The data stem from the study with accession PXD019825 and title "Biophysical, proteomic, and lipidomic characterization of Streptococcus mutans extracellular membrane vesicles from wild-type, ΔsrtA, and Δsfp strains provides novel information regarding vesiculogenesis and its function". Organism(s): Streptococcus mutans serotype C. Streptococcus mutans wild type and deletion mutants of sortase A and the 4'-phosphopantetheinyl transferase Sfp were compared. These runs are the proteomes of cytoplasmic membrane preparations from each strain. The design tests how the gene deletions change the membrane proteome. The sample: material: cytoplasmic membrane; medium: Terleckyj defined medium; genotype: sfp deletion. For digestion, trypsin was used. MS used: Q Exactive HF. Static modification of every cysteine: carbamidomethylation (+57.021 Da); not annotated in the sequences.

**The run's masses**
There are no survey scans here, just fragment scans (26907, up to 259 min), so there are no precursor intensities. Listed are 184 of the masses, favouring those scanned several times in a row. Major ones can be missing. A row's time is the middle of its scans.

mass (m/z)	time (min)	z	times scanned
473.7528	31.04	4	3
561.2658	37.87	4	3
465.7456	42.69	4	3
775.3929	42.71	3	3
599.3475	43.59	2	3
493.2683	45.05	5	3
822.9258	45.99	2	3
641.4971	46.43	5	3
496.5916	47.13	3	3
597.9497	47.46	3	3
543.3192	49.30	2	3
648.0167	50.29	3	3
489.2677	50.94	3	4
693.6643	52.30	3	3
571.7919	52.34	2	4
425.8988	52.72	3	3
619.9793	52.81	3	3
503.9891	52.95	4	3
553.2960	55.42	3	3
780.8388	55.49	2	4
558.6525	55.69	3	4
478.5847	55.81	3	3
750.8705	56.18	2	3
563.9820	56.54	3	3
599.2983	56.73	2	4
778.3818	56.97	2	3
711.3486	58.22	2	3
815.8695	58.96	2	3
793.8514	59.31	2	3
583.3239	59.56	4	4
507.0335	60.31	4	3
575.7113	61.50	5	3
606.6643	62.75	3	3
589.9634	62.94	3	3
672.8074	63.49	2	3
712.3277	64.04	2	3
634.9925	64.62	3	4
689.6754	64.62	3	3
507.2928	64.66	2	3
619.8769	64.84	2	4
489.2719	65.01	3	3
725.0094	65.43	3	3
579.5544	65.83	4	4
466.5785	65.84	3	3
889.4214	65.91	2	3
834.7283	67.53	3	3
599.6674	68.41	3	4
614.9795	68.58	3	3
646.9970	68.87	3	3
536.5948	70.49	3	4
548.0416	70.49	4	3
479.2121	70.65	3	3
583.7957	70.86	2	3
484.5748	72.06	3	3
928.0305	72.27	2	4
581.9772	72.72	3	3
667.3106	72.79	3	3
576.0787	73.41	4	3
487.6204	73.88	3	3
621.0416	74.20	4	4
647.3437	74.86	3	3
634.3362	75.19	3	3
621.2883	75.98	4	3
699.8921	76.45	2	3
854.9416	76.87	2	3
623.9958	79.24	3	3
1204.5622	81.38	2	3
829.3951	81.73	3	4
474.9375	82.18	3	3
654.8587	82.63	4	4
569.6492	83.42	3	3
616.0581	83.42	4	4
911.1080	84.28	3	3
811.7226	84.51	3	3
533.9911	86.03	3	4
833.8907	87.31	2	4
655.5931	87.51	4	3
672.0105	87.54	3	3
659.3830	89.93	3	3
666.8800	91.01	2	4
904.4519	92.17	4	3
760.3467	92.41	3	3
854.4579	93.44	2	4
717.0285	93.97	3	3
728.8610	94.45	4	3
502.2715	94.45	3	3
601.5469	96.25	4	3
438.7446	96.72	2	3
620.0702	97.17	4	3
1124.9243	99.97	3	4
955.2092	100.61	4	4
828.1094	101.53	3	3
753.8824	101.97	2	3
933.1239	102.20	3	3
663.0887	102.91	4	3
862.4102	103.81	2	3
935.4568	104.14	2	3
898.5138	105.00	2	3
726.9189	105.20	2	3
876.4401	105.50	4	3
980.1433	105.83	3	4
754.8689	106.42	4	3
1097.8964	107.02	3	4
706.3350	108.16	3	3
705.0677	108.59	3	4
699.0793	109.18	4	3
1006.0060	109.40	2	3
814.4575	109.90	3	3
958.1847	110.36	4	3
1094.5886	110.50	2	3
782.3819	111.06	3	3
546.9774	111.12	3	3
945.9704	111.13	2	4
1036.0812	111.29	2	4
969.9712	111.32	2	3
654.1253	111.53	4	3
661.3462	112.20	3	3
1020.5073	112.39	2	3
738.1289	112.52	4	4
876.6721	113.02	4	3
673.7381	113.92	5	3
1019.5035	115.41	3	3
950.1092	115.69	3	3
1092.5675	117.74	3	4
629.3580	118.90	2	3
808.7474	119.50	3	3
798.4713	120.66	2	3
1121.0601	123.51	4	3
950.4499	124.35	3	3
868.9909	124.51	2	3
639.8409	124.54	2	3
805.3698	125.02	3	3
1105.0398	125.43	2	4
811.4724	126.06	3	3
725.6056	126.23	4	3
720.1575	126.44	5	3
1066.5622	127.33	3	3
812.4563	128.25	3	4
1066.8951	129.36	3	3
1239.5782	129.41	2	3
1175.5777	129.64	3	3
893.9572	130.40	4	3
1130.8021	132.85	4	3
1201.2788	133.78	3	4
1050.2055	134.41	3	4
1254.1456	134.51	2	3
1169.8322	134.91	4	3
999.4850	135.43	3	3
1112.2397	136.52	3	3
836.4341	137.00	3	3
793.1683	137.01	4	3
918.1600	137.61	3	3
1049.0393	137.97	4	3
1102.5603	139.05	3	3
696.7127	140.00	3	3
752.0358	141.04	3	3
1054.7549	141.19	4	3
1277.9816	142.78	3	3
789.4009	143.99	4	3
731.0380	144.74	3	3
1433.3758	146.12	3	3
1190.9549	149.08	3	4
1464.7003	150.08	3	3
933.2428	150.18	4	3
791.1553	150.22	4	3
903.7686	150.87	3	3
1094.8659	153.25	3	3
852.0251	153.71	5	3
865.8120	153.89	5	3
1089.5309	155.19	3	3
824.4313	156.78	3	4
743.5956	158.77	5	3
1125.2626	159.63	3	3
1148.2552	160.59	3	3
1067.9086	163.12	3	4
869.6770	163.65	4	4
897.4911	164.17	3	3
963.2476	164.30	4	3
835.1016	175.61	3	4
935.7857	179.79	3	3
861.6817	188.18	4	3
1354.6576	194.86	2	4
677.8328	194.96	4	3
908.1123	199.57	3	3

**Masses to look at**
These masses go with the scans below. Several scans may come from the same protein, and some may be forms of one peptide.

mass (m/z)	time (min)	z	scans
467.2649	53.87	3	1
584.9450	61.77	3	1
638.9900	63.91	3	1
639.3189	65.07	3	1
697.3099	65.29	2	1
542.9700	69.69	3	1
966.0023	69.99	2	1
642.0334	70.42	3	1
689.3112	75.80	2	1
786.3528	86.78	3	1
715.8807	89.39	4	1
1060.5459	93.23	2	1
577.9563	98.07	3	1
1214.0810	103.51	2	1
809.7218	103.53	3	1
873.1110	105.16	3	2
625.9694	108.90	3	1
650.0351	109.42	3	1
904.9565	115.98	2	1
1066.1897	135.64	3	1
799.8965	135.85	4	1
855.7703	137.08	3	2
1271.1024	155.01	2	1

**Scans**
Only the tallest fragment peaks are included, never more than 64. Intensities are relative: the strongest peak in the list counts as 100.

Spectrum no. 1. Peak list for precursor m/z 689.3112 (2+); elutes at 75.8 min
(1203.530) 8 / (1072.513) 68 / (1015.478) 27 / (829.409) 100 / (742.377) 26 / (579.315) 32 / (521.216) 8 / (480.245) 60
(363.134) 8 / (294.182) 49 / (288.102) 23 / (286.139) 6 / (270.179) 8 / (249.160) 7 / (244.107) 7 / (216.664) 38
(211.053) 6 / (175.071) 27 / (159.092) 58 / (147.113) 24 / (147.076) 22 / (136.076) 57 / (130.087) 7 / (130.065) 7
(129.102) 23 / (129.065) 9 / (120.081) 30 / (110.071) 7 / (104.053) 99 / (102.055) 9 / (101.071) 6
Annotated peaks: 147.113 = y1, 294.182 = y2, 480.245 = y4, 579.315 = y5, 742.377 = y6, 829.409 = y7, 1015.478 = y8, 1072.513 = y9, 175.071 = b2, 363.134 = b4, 129.102 = y1-H2O, 130.087 = y1-NH3, 288.102 = b3-H2O, 147.076 = a2, 244.107 = internal-GW, 286.139 = internal-VGE, 102.055 = Imm-E, 104.053 = Imm-M, 120.081 = Imm-F, 136.076 = Imm-Y, 159.092 = Imm-W
Peptide matches:
1. SSMGWSYVGEFK (very strong, 99%)
From: MORN repeat protein (IGS65_007980, A0AAX1K1H2)

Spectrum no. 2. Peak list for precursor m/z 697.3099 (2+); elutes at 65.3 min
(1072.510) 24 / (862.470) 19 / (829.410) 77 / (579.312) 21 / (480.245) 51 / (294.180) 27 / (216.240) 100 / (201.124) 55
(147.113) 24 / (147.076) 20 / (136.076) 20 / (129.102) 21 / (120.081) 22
Relative to scan 1, this peptide measures about 16.00 Da heavier. Shared peaks include that scan's y1, y2, y4, y5, y7 and y9.
Annotated peaks: 147.113 = y1, 294.180 = y2, 480.245 = y4, 579.312 = y5, 829.410 = y7, 1072.510 = y9, 129.102 = y1-H2O, 147.076 = a2, 120.081 = Imm-F, 136.076 = Imm-Y
Peptide matches:
1. SSM[Oxidation]GWSYVGEFK (very strong, 99%)
From: MORN repeat protein (IGS65_007980, A0AAX1K1H2)

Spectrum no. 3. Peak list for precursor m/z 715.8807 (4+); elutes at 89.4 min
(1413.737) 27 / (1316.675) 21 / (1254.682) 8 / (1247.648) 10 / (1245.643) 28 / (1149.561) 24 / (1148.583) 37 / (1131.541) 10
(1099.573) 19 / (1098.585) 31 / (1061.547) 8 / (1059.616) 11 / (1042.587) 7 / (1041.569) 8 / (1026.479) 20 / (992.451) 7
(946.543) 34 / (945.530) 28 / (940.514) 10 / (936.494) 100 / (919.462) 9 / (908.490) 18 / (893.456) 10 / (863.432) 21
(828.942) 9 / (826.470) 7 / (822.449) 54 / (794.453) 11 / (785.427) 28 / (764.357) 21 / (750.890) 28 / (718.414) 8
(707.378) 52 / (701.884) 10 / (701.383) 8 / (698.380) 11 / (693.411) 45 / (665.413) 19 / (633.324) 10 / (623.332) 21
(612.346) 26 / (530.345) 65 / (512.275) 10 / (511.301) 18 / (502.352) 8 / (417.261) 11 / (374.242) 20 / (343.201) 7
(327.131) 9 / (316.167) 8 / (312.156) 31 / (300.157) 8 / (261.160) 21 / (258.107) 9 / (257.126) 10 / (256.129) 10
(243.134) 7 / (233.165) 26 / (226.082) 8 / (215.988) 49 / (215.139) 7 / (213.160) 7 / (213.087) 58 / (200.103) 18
Annotated peaks: 374.242 = y3, 511.301 = y4, 612.346 = y5, 826.470 = y7, 940.514 = y8, 1041.569 = y9, 1098.585 = y10, 1245.643 = y11, 623.332 = y11(2+), 1316.675 = y12, 1413.737 = y13, 707.378 = y13(2+), 750.890 = y14(2+), 417.261 = b3, 530.345 = b4, 693.411 = b5, 822.449 = b6, 936.494 = b7, 1148.583 = b9, 1247.648 = b10, 512.275 = y9-H2O(2+), 698.380 = y13-H2O(2+), 919.462 = b7-NH3, 1131.541 = b9-NH3, 502.352 = a4, 665.413 = a5, 794.453 = a6, 213.087 = internal-PD, 213.160 = internal-VL, 215.139 = internal-TL, 233.165 = internal-FI-CO, 256.129 = internal-SPA, 261.160 = internal-FI, 312.156 = internal-PDV, 316.167 = internal-PAF, 327.131 = internal-NPD
Peptide matches:
1. RFIIYENPDVLSPAFGTNTLTHNIK (very strong, 99%)
From: YfhO family protein (IGS65_007125, A0AAX1K1T0)

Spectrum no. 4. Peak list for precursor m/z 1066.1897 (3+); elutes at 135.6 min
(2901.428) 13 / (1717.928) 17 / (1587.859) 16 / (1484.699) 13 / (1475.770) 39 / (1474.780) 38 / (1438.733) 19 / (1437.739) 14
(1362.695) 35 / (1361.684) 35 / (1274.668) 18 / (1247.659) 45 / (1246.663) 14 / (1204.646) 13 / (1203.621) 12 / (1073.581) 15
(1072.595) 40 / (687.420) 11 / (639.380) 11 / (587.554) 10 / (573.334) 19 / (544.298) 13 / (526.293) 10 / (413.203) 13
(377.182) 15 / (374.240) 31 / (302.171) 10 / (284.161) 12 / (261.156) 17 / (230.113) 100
Annotated peaks: 261.156 = y2, 374.240 = y3, 573.334 = y5, 1072.595 = y10, 1274.668 = y12, 1437.739 = y13, 230.113 = b2, 377.182 = b3, 1484.699 = b12, 1438.733 = y13 M+1
Peptide matches:
1. TQFEEELDKLHNQFYAMGTEVLAQINK (strong, 90%)
From: Phosphate-specific transport system accessory protein PhoU (phoU, A0AAX1K416)

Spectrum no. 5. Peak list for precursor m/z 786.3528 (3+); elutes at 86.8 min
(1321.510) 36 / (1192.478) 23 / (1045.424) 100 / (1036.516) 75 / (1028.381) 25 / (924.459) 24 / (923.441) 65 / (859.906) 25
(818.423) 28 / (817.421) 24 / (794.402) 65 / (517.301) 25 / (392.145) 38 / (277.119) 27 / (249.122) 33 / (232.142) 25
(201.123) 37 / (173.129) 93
Annotated peaks: 517.301 = y4, 794.402 = y6, 923.441 = y7, 1036.516 = y8, 201.123 = b2, 1045.424 = b9, 1192.478 = b10, 1321.510 = b11, 1028.381 = b9-NH3, 173.129 = a2, 249.122 = internal-FE-CO, 277.119 = internal-FE
Peptide matches:
1. SIEDHFDSNFELEYNLEQK (strong, 90%)
From: UTP--glucose-1-phosphate uridylyltransferase (gluA, O66123)

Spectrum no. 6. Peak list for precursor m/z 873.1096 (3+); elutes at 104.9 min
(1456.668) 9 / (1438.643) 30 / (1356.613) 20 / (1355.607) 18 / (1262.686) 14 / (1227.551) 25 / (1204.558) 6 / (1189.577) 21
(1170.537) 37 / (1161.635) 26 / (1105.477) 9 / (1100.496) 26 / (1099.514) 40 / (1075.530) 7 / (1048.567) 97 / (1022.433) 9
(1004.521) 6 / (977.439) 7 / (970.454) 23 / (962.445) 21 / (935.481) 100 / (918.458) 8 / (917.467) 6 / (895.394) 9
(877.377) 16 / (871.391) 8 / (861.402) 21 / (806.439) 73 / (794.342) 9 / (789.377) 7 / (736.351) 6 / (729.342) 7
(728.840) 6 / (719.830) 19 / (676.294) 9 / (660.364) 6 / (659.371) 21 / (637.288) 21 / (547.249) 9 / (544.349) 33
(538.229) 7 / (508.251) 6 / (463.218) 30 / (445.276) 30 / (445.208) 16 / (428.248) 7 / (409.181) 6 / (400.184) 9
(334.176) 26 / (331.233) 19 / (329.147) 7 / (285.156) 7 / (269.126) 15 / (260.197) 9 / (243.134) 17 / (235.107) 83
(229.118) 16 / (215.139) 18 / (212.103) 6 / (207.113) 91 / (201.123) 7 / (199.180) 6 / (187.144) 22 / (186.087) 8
Annotated peaks: 260.197 = y2, 331.233 = y3, 445.276 = y4, 544.349 = y5, 659.371 = y6, 806.439 = y7, 935.481 = y8, 1048.567 = y9, 1161.635 = y10, 1262.686 = y11, 235.107 = b2, 334.176 = b3, 463.218 = b4, 871.391 = b8, 970.454 = b9, 1099.514 = b10, 1170.537 = b11, 1227.551 = b12, 1355.607 = b13, 1456.668 = b14, 728.840 = b14(2+), 428.248 = y4-NH3, 917.467 = y8-H2O, 918.458 = y8-NH3, 445.208 = b4-H2O, 1438.643 = b14-H2O, 719.830 = b14-H2O(2+), 207.113 = a2, 186.087 = internal-GQ, 187.144 = internal-TL-CO, 201.123 = internal-VE-CO, 215.139 = internal-TL, 229.118 = internal-VE, 243.134 = internal-LE, 285.156 = internal-VNA, 329.147 = internal-DVN, 400.184 = internal-DVNA, 409.181 = internal-VGDH, 729.342 = b14(2+) M+1, 1356.613 = b13 M+1
Peptide matches:
1. SFVEVGDHVEAGQTLLEFDVNAIK (very strong, 99%)
From: a variant or close relative of PTS system sucrose-specific EIIBCA component (bglP, Q8DUF2)

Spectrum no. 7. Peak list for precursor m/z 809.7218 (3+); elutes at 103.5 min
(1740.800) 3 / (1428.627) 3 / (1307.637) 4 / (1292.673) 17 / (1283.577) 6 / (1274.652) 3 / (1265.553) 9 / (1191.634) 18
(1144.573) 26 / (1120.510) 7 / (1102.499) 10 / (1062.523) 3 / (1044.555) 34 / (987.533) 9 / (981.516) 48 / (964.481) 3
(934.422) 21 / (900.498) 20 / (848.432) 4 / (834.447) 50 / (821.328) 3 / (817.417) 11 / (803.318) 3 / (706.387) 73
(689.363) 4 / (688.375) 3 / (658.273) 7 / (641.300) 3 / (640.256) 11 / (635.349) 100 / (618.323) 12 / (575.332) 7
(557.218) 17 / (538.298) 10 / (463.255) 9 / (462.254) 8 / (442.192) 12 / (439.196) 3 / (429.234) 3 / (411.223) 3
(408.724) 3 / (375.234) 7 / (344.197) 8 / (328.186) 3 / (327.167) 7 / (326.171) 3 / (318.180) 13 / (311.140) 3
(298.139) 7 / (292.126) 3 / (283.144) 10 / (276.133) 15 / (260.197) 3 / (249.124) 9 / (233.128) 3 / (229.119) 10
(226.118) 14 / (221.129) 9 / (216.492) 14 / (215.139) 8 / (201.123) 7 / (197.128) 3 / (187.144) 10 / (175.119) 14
Annotated peaks: 175.119 = y1, 375.234 = y3, 538.298 = y4, 635.349 = y5, 318.180 = y5(2+), 706.387 = y6, 834.447 = y7, 981.516 = y8, 1144.573 = y9, 1307.637 = y10, 934.422 = y15(2+), 215.139 = b2, 463.255 = b4, 1120.510 = b10, 1283.577 = b11, 618.323 = y5-NH3, 689.363 = y6-NH3, 817.417 = y7-NH3, 408.724 = y7-H2O(2+), 964.481 = y8-NH3, 197.128 = b2-H2O, 344.197 = b3-H2O, 1102.499 = b10-H2O, 1265.553 = b11-H2O, 1428.627 = b12-H2O, 187.144 = a2, 201.123 = internal-SL, 221.129 = internal-TF-CO, 226.118 = internal-PQ, 249.124 = internal-TF, 276.133 = internal-FQ, 283.144 = internal-YF-CO, 311.140 = internal-YF, 327.167 = internal-TPQ, 439.196 = internal-YFQ, 442.192 = internal-PQTD, 557.218 = internal-PQTDD
Peptide matches:
1. ITFTPQTDDTYYFQAPYSLR (very strong, 99%)
From: YfhO family protein (IGS65_007125, A0AAX1K1T0)

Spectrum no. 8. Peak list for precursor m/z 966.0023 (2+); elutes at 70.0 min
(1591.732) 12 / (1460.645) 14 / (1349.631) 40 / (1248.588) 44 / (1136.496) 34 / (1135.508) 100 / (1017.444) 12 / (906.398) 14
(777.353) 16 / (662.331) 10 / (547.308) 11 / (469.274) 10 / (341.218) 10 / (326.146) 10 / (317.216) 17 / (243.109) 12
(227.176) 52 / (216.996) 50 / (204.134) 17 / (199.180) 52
Annotated peaks: 204.134 = y2, 1135.508 = b10, 1248.588 = b11
Peptide matches:
1. AKDYTELAQDIVSHVGGK (weak, 60%)
From: PTS system sucrose-specific EIIBCA component (bglP, Q8DUF2), if the peptide is right

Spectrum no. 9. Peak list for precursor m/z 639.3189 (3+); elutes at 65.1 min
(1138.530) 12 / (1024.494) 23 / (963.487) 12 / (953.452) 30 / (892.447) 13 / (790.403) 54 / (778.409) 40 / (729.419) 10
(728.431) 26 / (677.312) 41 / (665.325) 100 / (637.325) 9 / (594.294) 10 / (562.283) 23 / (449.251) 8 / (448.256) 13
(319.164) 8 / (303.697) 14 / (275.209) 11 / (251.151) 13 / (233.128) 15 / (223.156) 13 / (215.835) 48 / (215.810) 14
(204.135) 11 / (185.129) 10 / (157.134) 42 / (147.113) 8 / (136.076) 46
Annotated peaks: 147.113 = y1, 275.209 = y2, 562.283 = y5, 677.312 = y6, 790.403 = y7, 953.452 = y8, 1024.494 = y9, 1138.530 = y10, 251.151 = b2, 594.294 = b5, 665.325 = b6, 778.409 = b7, 892.447 = b8, 963.487 = b9, 223.156 = a2, 157.134 = internal-AL-CO, 185.129 = internal-AL, 136.076 = Imm-Y
Peptide matches:
1. HIVEDALNAYIN[Deamidated]GDDKK (very strong, 99%)
From: Phosphate-specific transport system accessory protein PhoU (phoU, A0AAX1K416)

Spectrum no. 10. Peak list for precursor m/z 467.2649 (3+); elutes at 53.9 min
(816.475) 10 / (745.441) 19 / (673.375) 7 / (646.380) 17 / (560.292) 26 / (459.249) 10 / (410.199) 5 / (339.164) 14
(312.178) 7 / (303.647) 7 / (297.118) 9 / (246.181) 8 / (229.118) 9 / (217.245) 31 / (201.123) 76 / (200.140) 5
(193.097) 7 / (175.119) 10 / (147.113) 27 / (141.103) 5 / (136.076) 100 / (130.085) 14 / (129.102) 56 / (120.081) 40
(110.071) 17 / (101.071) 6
Annotated peaks: 147.113 = y1, 646.380 = y5, 745.441 = y6, 816.475 = y7, 229.118 = b2, 129.102 = y1-H2O, 130.085 = y1-NH3, 339.164 = b3-H2O, 201.123 = a2, 101.071 = Imm-Q
Peptide matches:
1. DIQNLAVEEIKK (strong, 90%)
From: Phosphate-specific transport system accessory protein PhoU (phoU, A0AAX1K416)

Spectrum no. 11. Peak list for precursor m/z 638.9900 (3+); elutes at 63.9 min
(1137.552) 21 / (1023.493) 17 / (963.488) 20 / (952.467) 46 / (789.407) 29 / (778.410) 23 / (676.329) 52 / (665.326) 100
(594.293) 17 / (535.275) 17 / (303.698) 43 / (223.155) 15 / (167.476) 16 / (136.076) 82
Against scan 9, this peptide measures about 0.99 Da lighter. The peaks in common include scan 9's b5, b6, b7 and b9. Moved by the same mass: scan 9's y6 to 676.329, y7 to 789.407, y8 to 952.467, y9 to 1023.493, y10 to 1137.552.
Annotated peaks: 676.329 = y6, 789.407 = y7, 952.467 = y8, 1023.493 = y9, 1137.552 = y10, 594.293 = b5, 665.326 = b6, 778.410 = b7, 963.488 = b9, 223.155 = a2, 136.076 = Imm-Y
Peptide matches:
1. HIVEDALNAYINGDDKK (strong, 90%)
From: Phosphate-specific transport system accessory protein PhoU (phoU, A0AAX1K416)

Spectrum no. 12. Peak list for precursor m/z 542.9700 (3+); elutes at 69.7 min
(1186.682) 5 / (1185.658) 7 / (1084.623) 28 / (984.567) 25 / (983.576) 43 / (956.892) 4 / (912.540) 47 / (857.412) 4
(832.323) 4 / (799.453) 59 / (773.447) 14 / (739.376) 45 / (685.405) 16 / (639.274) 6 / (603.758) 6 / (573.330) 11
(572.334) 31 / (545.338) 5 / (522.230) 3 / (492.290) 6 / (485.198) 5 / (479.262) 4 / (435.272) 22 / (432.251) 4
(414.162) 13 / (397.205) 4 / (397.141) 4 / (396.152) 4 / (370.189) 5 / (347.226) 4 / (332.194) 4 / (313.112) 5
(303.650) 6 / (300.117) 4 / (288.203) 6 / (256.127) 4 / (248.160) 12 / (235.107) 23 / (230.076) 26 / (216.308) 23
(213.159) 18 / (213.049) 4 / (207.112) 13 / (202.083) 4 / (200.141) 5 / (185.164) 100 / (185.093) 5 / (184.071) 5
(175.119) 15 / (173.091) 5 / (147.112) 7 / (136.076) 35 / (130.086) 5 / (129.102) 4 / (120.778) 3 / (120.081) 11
Annotated peaks: 175.119 = y1, 288.203 = y2, 435.272 = y3, 572.334 = y4, 685.405 = y5, 799.453 = y6, 912.540 = y7, 983.576 = y8, 492.290 = y8(2+), 1084.623 = y9, 1185.658 = y10, 213.159 = b2, 185.164 = a2, 173.091 = internal-TA, 202.083 = internal-ND-CO, 230.076 = internal-ND, 120.081 = Imm-F
Peptide matches:
1. LVNDTTAINLHFIR (very strong, 99%)
From: UTP--glucose-1-phosphate uridylyltransferase (gluA, O66123)

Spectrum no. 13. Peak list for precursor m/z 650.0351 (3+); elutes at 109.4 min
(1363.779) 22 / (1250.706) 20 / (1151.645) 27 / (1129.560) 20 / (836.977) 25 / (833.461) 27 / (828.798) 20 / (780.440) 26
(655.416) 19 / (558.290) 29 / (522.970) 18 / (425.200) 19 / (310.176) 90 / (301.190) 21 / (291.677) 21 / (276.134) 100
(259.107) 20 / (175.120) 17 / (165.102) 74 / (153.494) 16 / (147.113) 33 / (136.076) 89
Annotated peaks: 147.113 = y1, 310.176 = y2, 425.200 = y3, 780.440 = y14(2+), 836.977 = y15(2+), 276.134 = b2, 259.107 = b2-NH3, 136.076 = Imm-Y
Peptide matches:
1. FQLVGSLLRPADLLDYK (strong, 90%)
From: Cobalamin-independent methionine synthase II family protein (IGS65_001245, A0AAX1K2Z1)

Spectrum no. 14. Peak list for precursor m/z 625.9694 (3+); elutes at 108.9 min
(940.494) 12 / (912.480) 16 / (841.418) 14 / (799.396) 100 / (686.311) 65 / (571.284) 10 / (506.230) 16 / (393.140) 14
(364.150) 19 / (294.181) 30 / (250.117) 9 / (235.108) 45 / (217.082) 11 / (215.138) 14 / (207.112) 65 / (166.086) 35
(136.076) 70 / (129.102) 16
Annotated peaks: 294.181 = y2, 571.284 = y4, 686.311 = y5, 799.396 = y6, 912.480 = y7, 235.108 = b2, 364.150 = b3, 129.102 = y1-H2O, 207.112 = a2, 217.082 = internal-TD, 393.140 = internal-DNY, 136.076 = Imm-Y
Peptide matches:
1. AYEIAATDEIIDNYFK (strong, 90%)
From: Phosphate-specific transport system accessory protein PhoU (phoU, A0AAX1K416)

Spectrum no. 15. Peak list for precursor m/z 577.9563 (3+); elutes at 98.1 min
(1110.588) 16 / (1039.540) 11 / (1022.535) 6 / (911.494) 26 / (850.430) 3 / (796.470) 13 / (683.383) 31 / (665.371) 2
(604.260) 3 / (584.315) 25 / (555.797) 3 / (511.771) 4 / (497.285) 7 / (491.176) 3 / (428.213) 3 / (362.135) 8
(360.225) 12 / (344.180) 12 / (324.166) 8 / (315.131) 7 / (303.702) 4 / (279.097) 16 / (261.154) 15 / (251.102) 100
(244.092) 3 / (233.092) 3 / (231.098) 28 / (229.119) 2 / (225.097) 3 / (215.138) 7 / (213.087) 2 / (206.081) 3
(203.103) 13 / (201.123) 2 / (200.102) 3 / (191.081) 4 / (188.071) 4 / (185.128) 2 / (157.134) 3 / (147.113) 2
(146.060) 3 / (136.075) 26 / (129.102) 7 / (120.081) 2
Annotated peaks: 147.113 = y1, 261.154 = y3, 360.225 = y4, 497.285 = y5, 584.315 = y6, 683.383 = y7, 796.470 = y8, 911.494 = y9, 1110.588 = y11, 555.797 = y11(2+), 279.097 = b2, 129.102 = y1-H2O, 665.371 = y7-H2O, 1022.535 = y10-NH3, 511.771 = y10-NH3(2+), 362.135 = b3-H2O, 491.176 = b4-H2O, 604.260 = b5-H2O, 251.102 = a2, 157.134 = internal-LA-CO, 185.128 = internal-LA, 200.102 = internal-AQ, 201.123 = internal-DI-CO, 203.103 = internal-TE-CO, 213.087 = internal-TE-H2O, 225.097 = internal-SH, 229.119 = internal-DI, 231.098 = internal-TE, 244.092 = internal-QD, 315.131 = internal-AQD, 324.166 = internal-VSH, 344.180 = internal-TEL, 428.213 = internal-LAQD, 136.075 = Imm-Y
Peptide matches:
1. DYTELAQDIVSHVGGK (very strong, 99%)
From: PTS system sucrose-specific EIIBCA component (bglP, Q8DUF2)

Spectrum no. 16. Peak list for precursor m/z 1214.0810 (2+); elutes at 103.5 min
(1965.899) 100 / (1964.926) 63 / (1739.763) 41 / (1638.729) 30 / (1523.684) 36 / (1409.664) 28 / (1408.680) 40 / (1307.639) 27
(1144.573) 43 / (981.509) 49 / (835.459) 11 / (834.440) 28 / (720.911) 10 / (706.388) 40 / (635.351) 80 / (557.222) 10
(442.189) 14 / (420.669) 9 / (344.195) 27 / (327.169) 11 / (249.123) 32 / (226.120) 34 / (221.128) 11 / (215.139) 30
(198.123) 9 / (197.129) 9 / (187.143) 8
The same neutral mass as scan 7, at another charge and at about the same time. The peaks in common include that scan's b2, y5, y6, y7, y8, y9 and y10.
Annotated peaks: 635.351 = y5, 706.388 = y6, 834.440 = y7, 981.509 = y8, 1144.573 = y9, 1307.639 = y10, 1408.680 = y11, 1523.684 = y12, 1638.729 = y13, 1739.763 = y14, 1964.926 = y16, 215.139 = b2, 197.129 = b2-H2O, 344.195 = b3-H2O, 187.143 = a2, 198.123 = internal-PQ-CO, 221.128 = internal-TF-CO, 226.120 = internal-PQ, 249.123 = internal-TF, 442.189 = internal-PQTD, 557.222 = internal-PQTDD
Peptide matches:
1. ITFTPQTDDTYYFQAPYSLR (very strong, 99%)
From: YfhO family protein (IGS65_007125, A0AAX1K1T0)

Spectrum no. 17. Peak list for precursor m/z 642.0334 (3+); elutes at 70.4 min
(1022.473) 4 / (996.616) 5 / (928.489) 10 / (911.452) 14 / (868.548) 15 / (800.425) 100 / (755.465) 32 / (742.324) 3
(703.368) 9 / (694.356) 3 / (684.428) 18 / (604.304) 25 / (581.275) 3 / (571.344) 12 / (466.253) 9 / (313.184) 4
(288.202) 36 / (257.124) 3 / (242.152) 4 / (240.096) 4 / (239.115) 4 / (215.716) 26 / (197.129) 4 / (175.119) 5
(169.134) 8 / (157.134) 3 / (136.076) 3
Annotated peaks: 175.119 = y1, 288.202 = y2, 604.304 = y5, 703.368 = y6, 800.425 = y7, 928.489 = y8, 571.344 = b5, 684.428 = b6, 755.465 = b7, 868.548 = b8, 996.616 = b9, 911.452 = y8-NH3, 169.134 = internal-PV-CO, 197.129 = internal-PV, 242.152 = internal-LQ, 257.124 = internal-QQ, 313.184 = internal-ALQ
Peptide matches:
1. KSLEIIALQQPVSNDLR (very strong, 99%)
From: Phosphate-specific transport system accessory protein PhoU (phoU, A0AAX1K416)

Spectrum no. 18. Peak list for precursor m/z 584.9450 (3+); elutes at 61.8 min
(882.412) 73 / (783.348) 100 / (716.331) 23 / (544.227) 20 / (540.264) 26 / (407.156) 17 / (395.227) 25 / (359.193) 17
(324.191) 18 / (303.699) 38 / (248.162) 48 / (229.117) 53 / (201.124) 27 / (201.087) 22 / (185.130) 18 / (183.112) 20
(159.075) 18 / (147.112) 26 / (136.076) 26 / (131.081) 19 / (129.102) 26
Annotated peaks: 147.112 = y1, 248.162 = y2, 540.264 = y4, 783.348 = y6, 882.412 = y7, 229.117 = b2, 129.102 = y1-H2O, 359.193 = y3-H2O, 324.191 = b3-H2O, 395.227 = b4-H2O, 201.124 = a2, 201.087 = internal-AE, 407.156 = internal-NEY, 136.076 = Imm-Y
Peptide matches:
1. EVIAEDDVVNEYETK (strong, 90%)
From: Phosphate-specific transport system accessory protein PhoU (phoU, A0AAX1K416)

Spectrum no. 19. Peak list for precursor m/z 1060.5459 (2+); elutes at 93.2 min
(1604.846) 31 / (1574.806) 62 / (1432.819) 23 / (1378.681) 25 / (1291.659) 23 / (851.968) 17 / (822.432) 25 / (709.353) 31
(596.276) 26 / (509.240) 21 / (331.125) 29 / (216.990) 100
Annotated peaks: 509.240 = y5, 596.276 = y6, 709.353 = y7, 822.432 = y8, 1291.659 = y12, 1378.681 = y13, 1574.806 = y15
Peptide matches:
1. FGINNPVSNQNIILSSMSGK (strong, 90%)
From: YfhO family protein (IGS65_007125, A0AAX1K1T0)

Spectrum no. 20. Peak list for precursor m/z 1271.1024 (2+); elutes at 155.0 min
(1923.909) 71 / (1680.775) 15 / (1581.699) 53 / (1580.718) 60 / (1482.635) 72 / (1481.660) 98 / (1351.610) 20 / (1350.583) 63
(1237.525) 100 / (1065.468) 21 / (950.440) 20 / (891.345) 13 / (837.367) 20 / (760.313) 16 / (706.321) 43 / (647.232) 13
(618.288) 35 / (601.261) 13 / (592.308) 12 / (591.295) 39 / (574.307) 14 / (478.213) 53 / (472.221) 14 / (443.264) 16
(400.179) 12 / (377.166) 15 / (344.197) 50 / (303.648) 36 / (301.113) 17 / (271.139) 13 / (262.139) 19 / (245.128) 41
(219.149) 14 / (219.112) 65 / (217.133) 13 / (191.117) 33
Annotated peaks: 262.139 = y2, 377.166 = y3, 478.213 = y4, 591.295 = y5, 706.321 = y6, 837.367 = y7, 950.440 = y8, 1065.468 = y9, 1237.525 = y11, 1481.660 = y13, 1580.718 = y14, 1923.909 = y17, 219.112 = b2, 618.288 = b6, 472.221 = b5-NH3, 601.261 = b6-NH3, 191.117 = a2, 217.133 = internal-PF-CO, 245.128 = internal-PF, 271.139 = internal-VGN, 301.113 = internal-GNE, 344.197 = internal-PFV, 400.179 = internal-VGNE, 443.264 = internal-PFVV, 574.307 = internal-PFVVM
Peptide matches:
1. AFVGNEPFVVMLGDDLMDITDDK (very strong, 99%)
From: UTP--glucose-1-phosphate uridylyltransferase (gluA, O66123)

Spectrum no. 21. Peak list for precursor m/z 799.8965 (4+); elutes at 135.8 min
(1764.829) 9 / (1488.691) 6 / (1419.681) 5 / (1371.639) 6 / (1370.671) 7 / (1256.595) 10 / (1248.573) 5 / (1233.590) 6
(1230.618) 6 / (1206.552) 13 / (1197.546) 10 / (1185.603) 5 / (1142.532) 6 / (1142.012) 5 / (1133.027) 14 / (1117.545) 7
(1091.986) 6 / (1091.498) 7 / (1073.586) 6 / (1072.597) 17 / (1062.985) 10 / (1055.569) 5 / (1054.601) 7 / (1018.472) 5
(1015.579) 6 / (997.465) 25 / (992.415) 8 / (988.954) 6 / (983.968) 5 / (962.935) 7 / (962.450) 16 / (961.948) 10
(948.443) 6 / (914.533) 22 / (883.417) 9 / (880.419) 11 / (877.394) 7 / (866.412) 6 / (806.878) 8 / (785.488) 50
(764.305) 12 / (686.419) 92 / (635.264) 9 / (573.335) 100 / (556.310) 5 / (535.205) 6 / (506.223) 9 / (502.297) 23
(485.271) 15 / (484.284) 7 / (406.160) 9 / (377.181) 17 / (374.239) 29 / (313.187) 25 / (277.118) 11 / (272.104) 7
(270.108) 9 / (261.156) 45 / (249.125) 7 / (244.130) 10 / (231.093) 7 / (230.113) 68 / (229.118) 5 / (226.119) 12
Same neutral mass as scan 4, at another charge and at about the same time. Shared peaks include scan 4's b2, b3, y2, y3, y5 and y10.
Annotated peaks: 261.156 = y2, 374.239 = y3, 502.297 = y4, 573.335 = y5, 686.419 = y6, 785.488 = y7, 914.533 = y8, 1015.579 = y9, 1072.597 = y10, 230.113 = b2, 377.181 = b3, 506.223 = b4, 635.264 = b5, 764.305 = b6, 877.394 = b7, 992.415 = b8, 1233.590 = b10, 1370.671 = b11, 806.878 = b13(2+), 880.419 = b14(2+), 961.948 = b15(2+), 997.465 = b16(2+), 1062.985 = b17(2+), 1091.498 = b18(2+), 1142.012 = b19(2+), 1206.552 = b20(2+), 244.130 = y2-NH3, 484.284 = y4-H2O, 485.271 = y4-NH3, 556.310 = y5-NH3, 1055.569 = y10-NH3, 988.954 = b16-NH3(2+), 1133.027 = b19-H2O(2+), 1197.546 = b20-H2O(2+), 229.118 = internal-LD, 249.125 = internal-FE-CO, 277.118 = internal-FE, 313.187 = internal-LAQ, 406.160 = internal-FEE, 535.205 = internal-FEEE, 962.450 = b15(2+) M+1
Peptide matches:
1. TQFEEELDKLHNQFYAMGTEVLAQINK (very strong, 99%)
From: Phosphate-specific transport system accessory protein PhoU (phoU, A0AAX1K416)

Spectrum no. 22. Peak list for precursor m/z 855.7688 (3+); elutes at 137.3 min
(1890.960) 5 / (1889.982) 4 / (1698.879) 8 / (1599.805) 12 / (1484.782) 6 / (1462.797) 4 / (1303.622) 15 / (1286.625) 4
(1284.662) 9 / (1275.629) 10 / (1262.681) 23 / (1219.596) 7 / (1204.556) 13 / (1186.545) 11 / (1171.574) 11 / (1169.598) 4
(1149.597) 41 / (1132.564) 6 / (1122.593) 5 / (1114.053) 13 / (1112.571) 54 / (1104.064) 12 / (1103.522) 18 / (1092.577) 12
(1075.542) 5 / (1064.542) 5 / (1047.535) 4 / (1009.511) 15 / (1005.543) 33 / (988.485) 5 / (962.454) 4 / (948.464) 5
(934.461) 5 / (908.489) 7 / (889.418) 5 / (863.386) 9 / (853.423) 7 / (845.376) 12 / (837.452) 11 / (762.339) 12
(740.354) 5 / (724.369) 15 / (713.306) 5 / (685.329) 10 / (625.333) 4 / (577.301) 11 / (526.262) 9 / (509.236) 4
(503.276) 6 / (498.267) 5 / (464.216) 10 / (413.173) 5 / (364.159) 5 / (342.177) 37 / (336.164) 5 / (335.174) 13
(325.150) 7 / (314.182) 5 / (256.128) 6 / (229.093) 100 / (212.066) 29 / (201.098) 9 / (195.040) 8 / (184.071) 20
Annotated peaks: no ion series assigned
Peptide matches: unidentified

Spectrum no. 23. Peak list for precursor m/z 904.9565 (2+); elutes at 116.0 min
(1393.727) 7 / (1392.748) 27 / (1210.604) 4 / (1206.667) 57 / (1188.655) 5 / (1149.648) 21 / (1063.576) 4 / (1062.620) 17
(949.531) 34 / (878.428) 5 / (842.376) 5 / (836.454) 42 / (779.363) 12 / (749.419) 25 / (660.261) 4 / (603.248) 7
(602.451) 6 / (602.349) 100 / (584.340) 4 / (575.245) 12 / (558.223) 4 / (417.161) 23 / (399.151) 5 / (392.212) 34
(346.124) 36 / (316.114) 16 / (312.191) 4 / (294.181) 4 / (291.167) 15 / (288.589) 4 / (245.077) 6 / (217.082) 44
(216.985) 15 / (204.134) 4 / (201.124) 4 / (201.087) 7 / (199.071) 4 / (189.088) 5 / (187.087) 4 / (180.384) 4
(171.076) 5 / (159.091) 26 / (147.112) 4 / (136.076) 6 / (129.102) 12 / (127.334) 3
Annotated peaks: 147.112 = y1, 204.134 = y2, 291.167 = y3, 392.212 = y4, 602.349 = y6, 749.419 = y7, 836.454 = y8, 949.531 = y9, 1062.620 = y10, 1149.648 = y11, 1206.667 = y12, 1392.748 = y13, 217.082 = b2, 346.124 = b3, 417.161 = b4, 660.261 = b6, 129.102 = y1-H2O, 584.340 = y6-H2O, 1188.655 = y12-H2O, 199.071 = b2-H2O, 399.151 = b4-H2O, 189.088 = a2, 201.087 = internal-EA, 201.124 = internal-SL, 245.077 = internal-DE, 294.181 = internal-PIT-H2O, 312.191 = internal-PIT, 316.114 = internal-DEA, 159.091 = Imm-W
Peptide matches:
1. TDEAWGSLLSFPITSGK (very strong, 99%)
From: YfhO family protein (IGS65_007125, A0AAX1K1T0)

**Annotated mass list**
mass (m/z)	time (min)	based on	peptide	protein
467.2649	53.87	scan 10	DIQNLAVEEIKK	phoU
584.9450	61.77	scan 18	EVIAEDDVVNEYETK	phoU
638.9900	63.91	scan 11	HIVEDALNAYINGDDKK	phoU
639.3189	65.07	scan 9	HIVEDALNAYIN[Deamidated]GDDKK	phoU
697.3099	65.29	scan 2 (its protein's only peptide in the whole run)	SSM[Oxidation]GWSYVGEFK	MORN repeat protein (A0AAX1K1H2) (rests on one peptide)
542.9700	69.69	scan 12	LVNDTTAINLHFIR	gluA
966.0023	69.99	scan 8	AKDYTELAQDIVSHVGGK (uncertain)	bglP, if the peptide is right
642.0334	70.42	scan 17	KSLEIIALQQPVSNDLR	phoU
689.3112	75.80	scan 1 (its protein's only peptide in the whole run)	SSMGWSYVGEFK	MORN repeat protein (A0AAX1K1H2) (rests on one peptide)
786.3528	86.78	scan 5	SIEDHFDSNFELEYNLEQK	gluA
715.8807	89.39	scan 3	RFIIYENPDVLSPAFGTNTLTHNIK	YfhO family protein (A0AAX1K1T0)
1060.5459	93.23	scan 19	FGINNPVSNQNIILSSMSGK	YfhO family protein (A0AAX1K1T0)
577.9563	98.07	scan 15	DYTELAQDIVSHVGGK	bglP
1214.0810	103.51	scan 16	ITFTPQTDDTYYFQAPYSLR	YfhO family protein (A0AAX1K1T0)
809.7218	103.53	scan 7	ITFTPQTDDTYYFQAPYSLR	YfhO family protein (A0AAX1K1T0)
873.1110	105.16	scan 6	SFVEVGDHVEAGQTLLEFDVNAIK	a variant or close relative of bglP
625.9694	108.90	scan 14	AYEIAATDEIIDNYFK	phoU
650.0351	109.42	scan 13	FQLVGSLLRPADLLDYK	Cobalamin-independent methionine synthase II family protein (A0AAX1K2Z1)
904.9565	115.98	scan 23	TDEAWGSLLSFPITSGK	YfhO family protein (A0AAX1K1T0)
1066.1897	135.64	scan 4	TQFEEELDKLHNQFYAMGTEVLAQINK	phoU
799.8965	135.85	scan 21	TQFEEELDKLHNQFYAMGTEVLAQINK	phoU
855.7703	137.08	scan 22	not assigned	-
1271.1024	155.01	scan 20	AFVGNEPFVVMLGDDLMDITDDK	gluA

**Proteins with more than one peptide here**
- Scans 3, 7, 16, 19 and 23: 4 peptides of YfhO family protein (IGS65_007125, A0AAX1K1T0). These scans cover residues 689-733, 775-794 and 915-931 of its 974 residues.
- Scans 4, 9, 10, 11, 14, 17, 18 and 21: 6 peptides of Phosphate-specific transport system accessory protein PhoU (phoU, A0AAX1K416). These scans cover residues 4-30, 45-59, 63-79 and 130-174 of its 217 residues.
- Scans 5, 12 and 20: 3 peptides of UTP--glucose-1-phosphate uridylyltransferase (gluA, O66123). These scans cover residues 65-83, 91-104 and 120-142 of its 306 residues.
- Scans 6 and 15: 2 peptides of PTS system sucrose-specific EIIBCA component (bglP, Q8DUF2) or of its close relatives. Scan 8 may belong here too.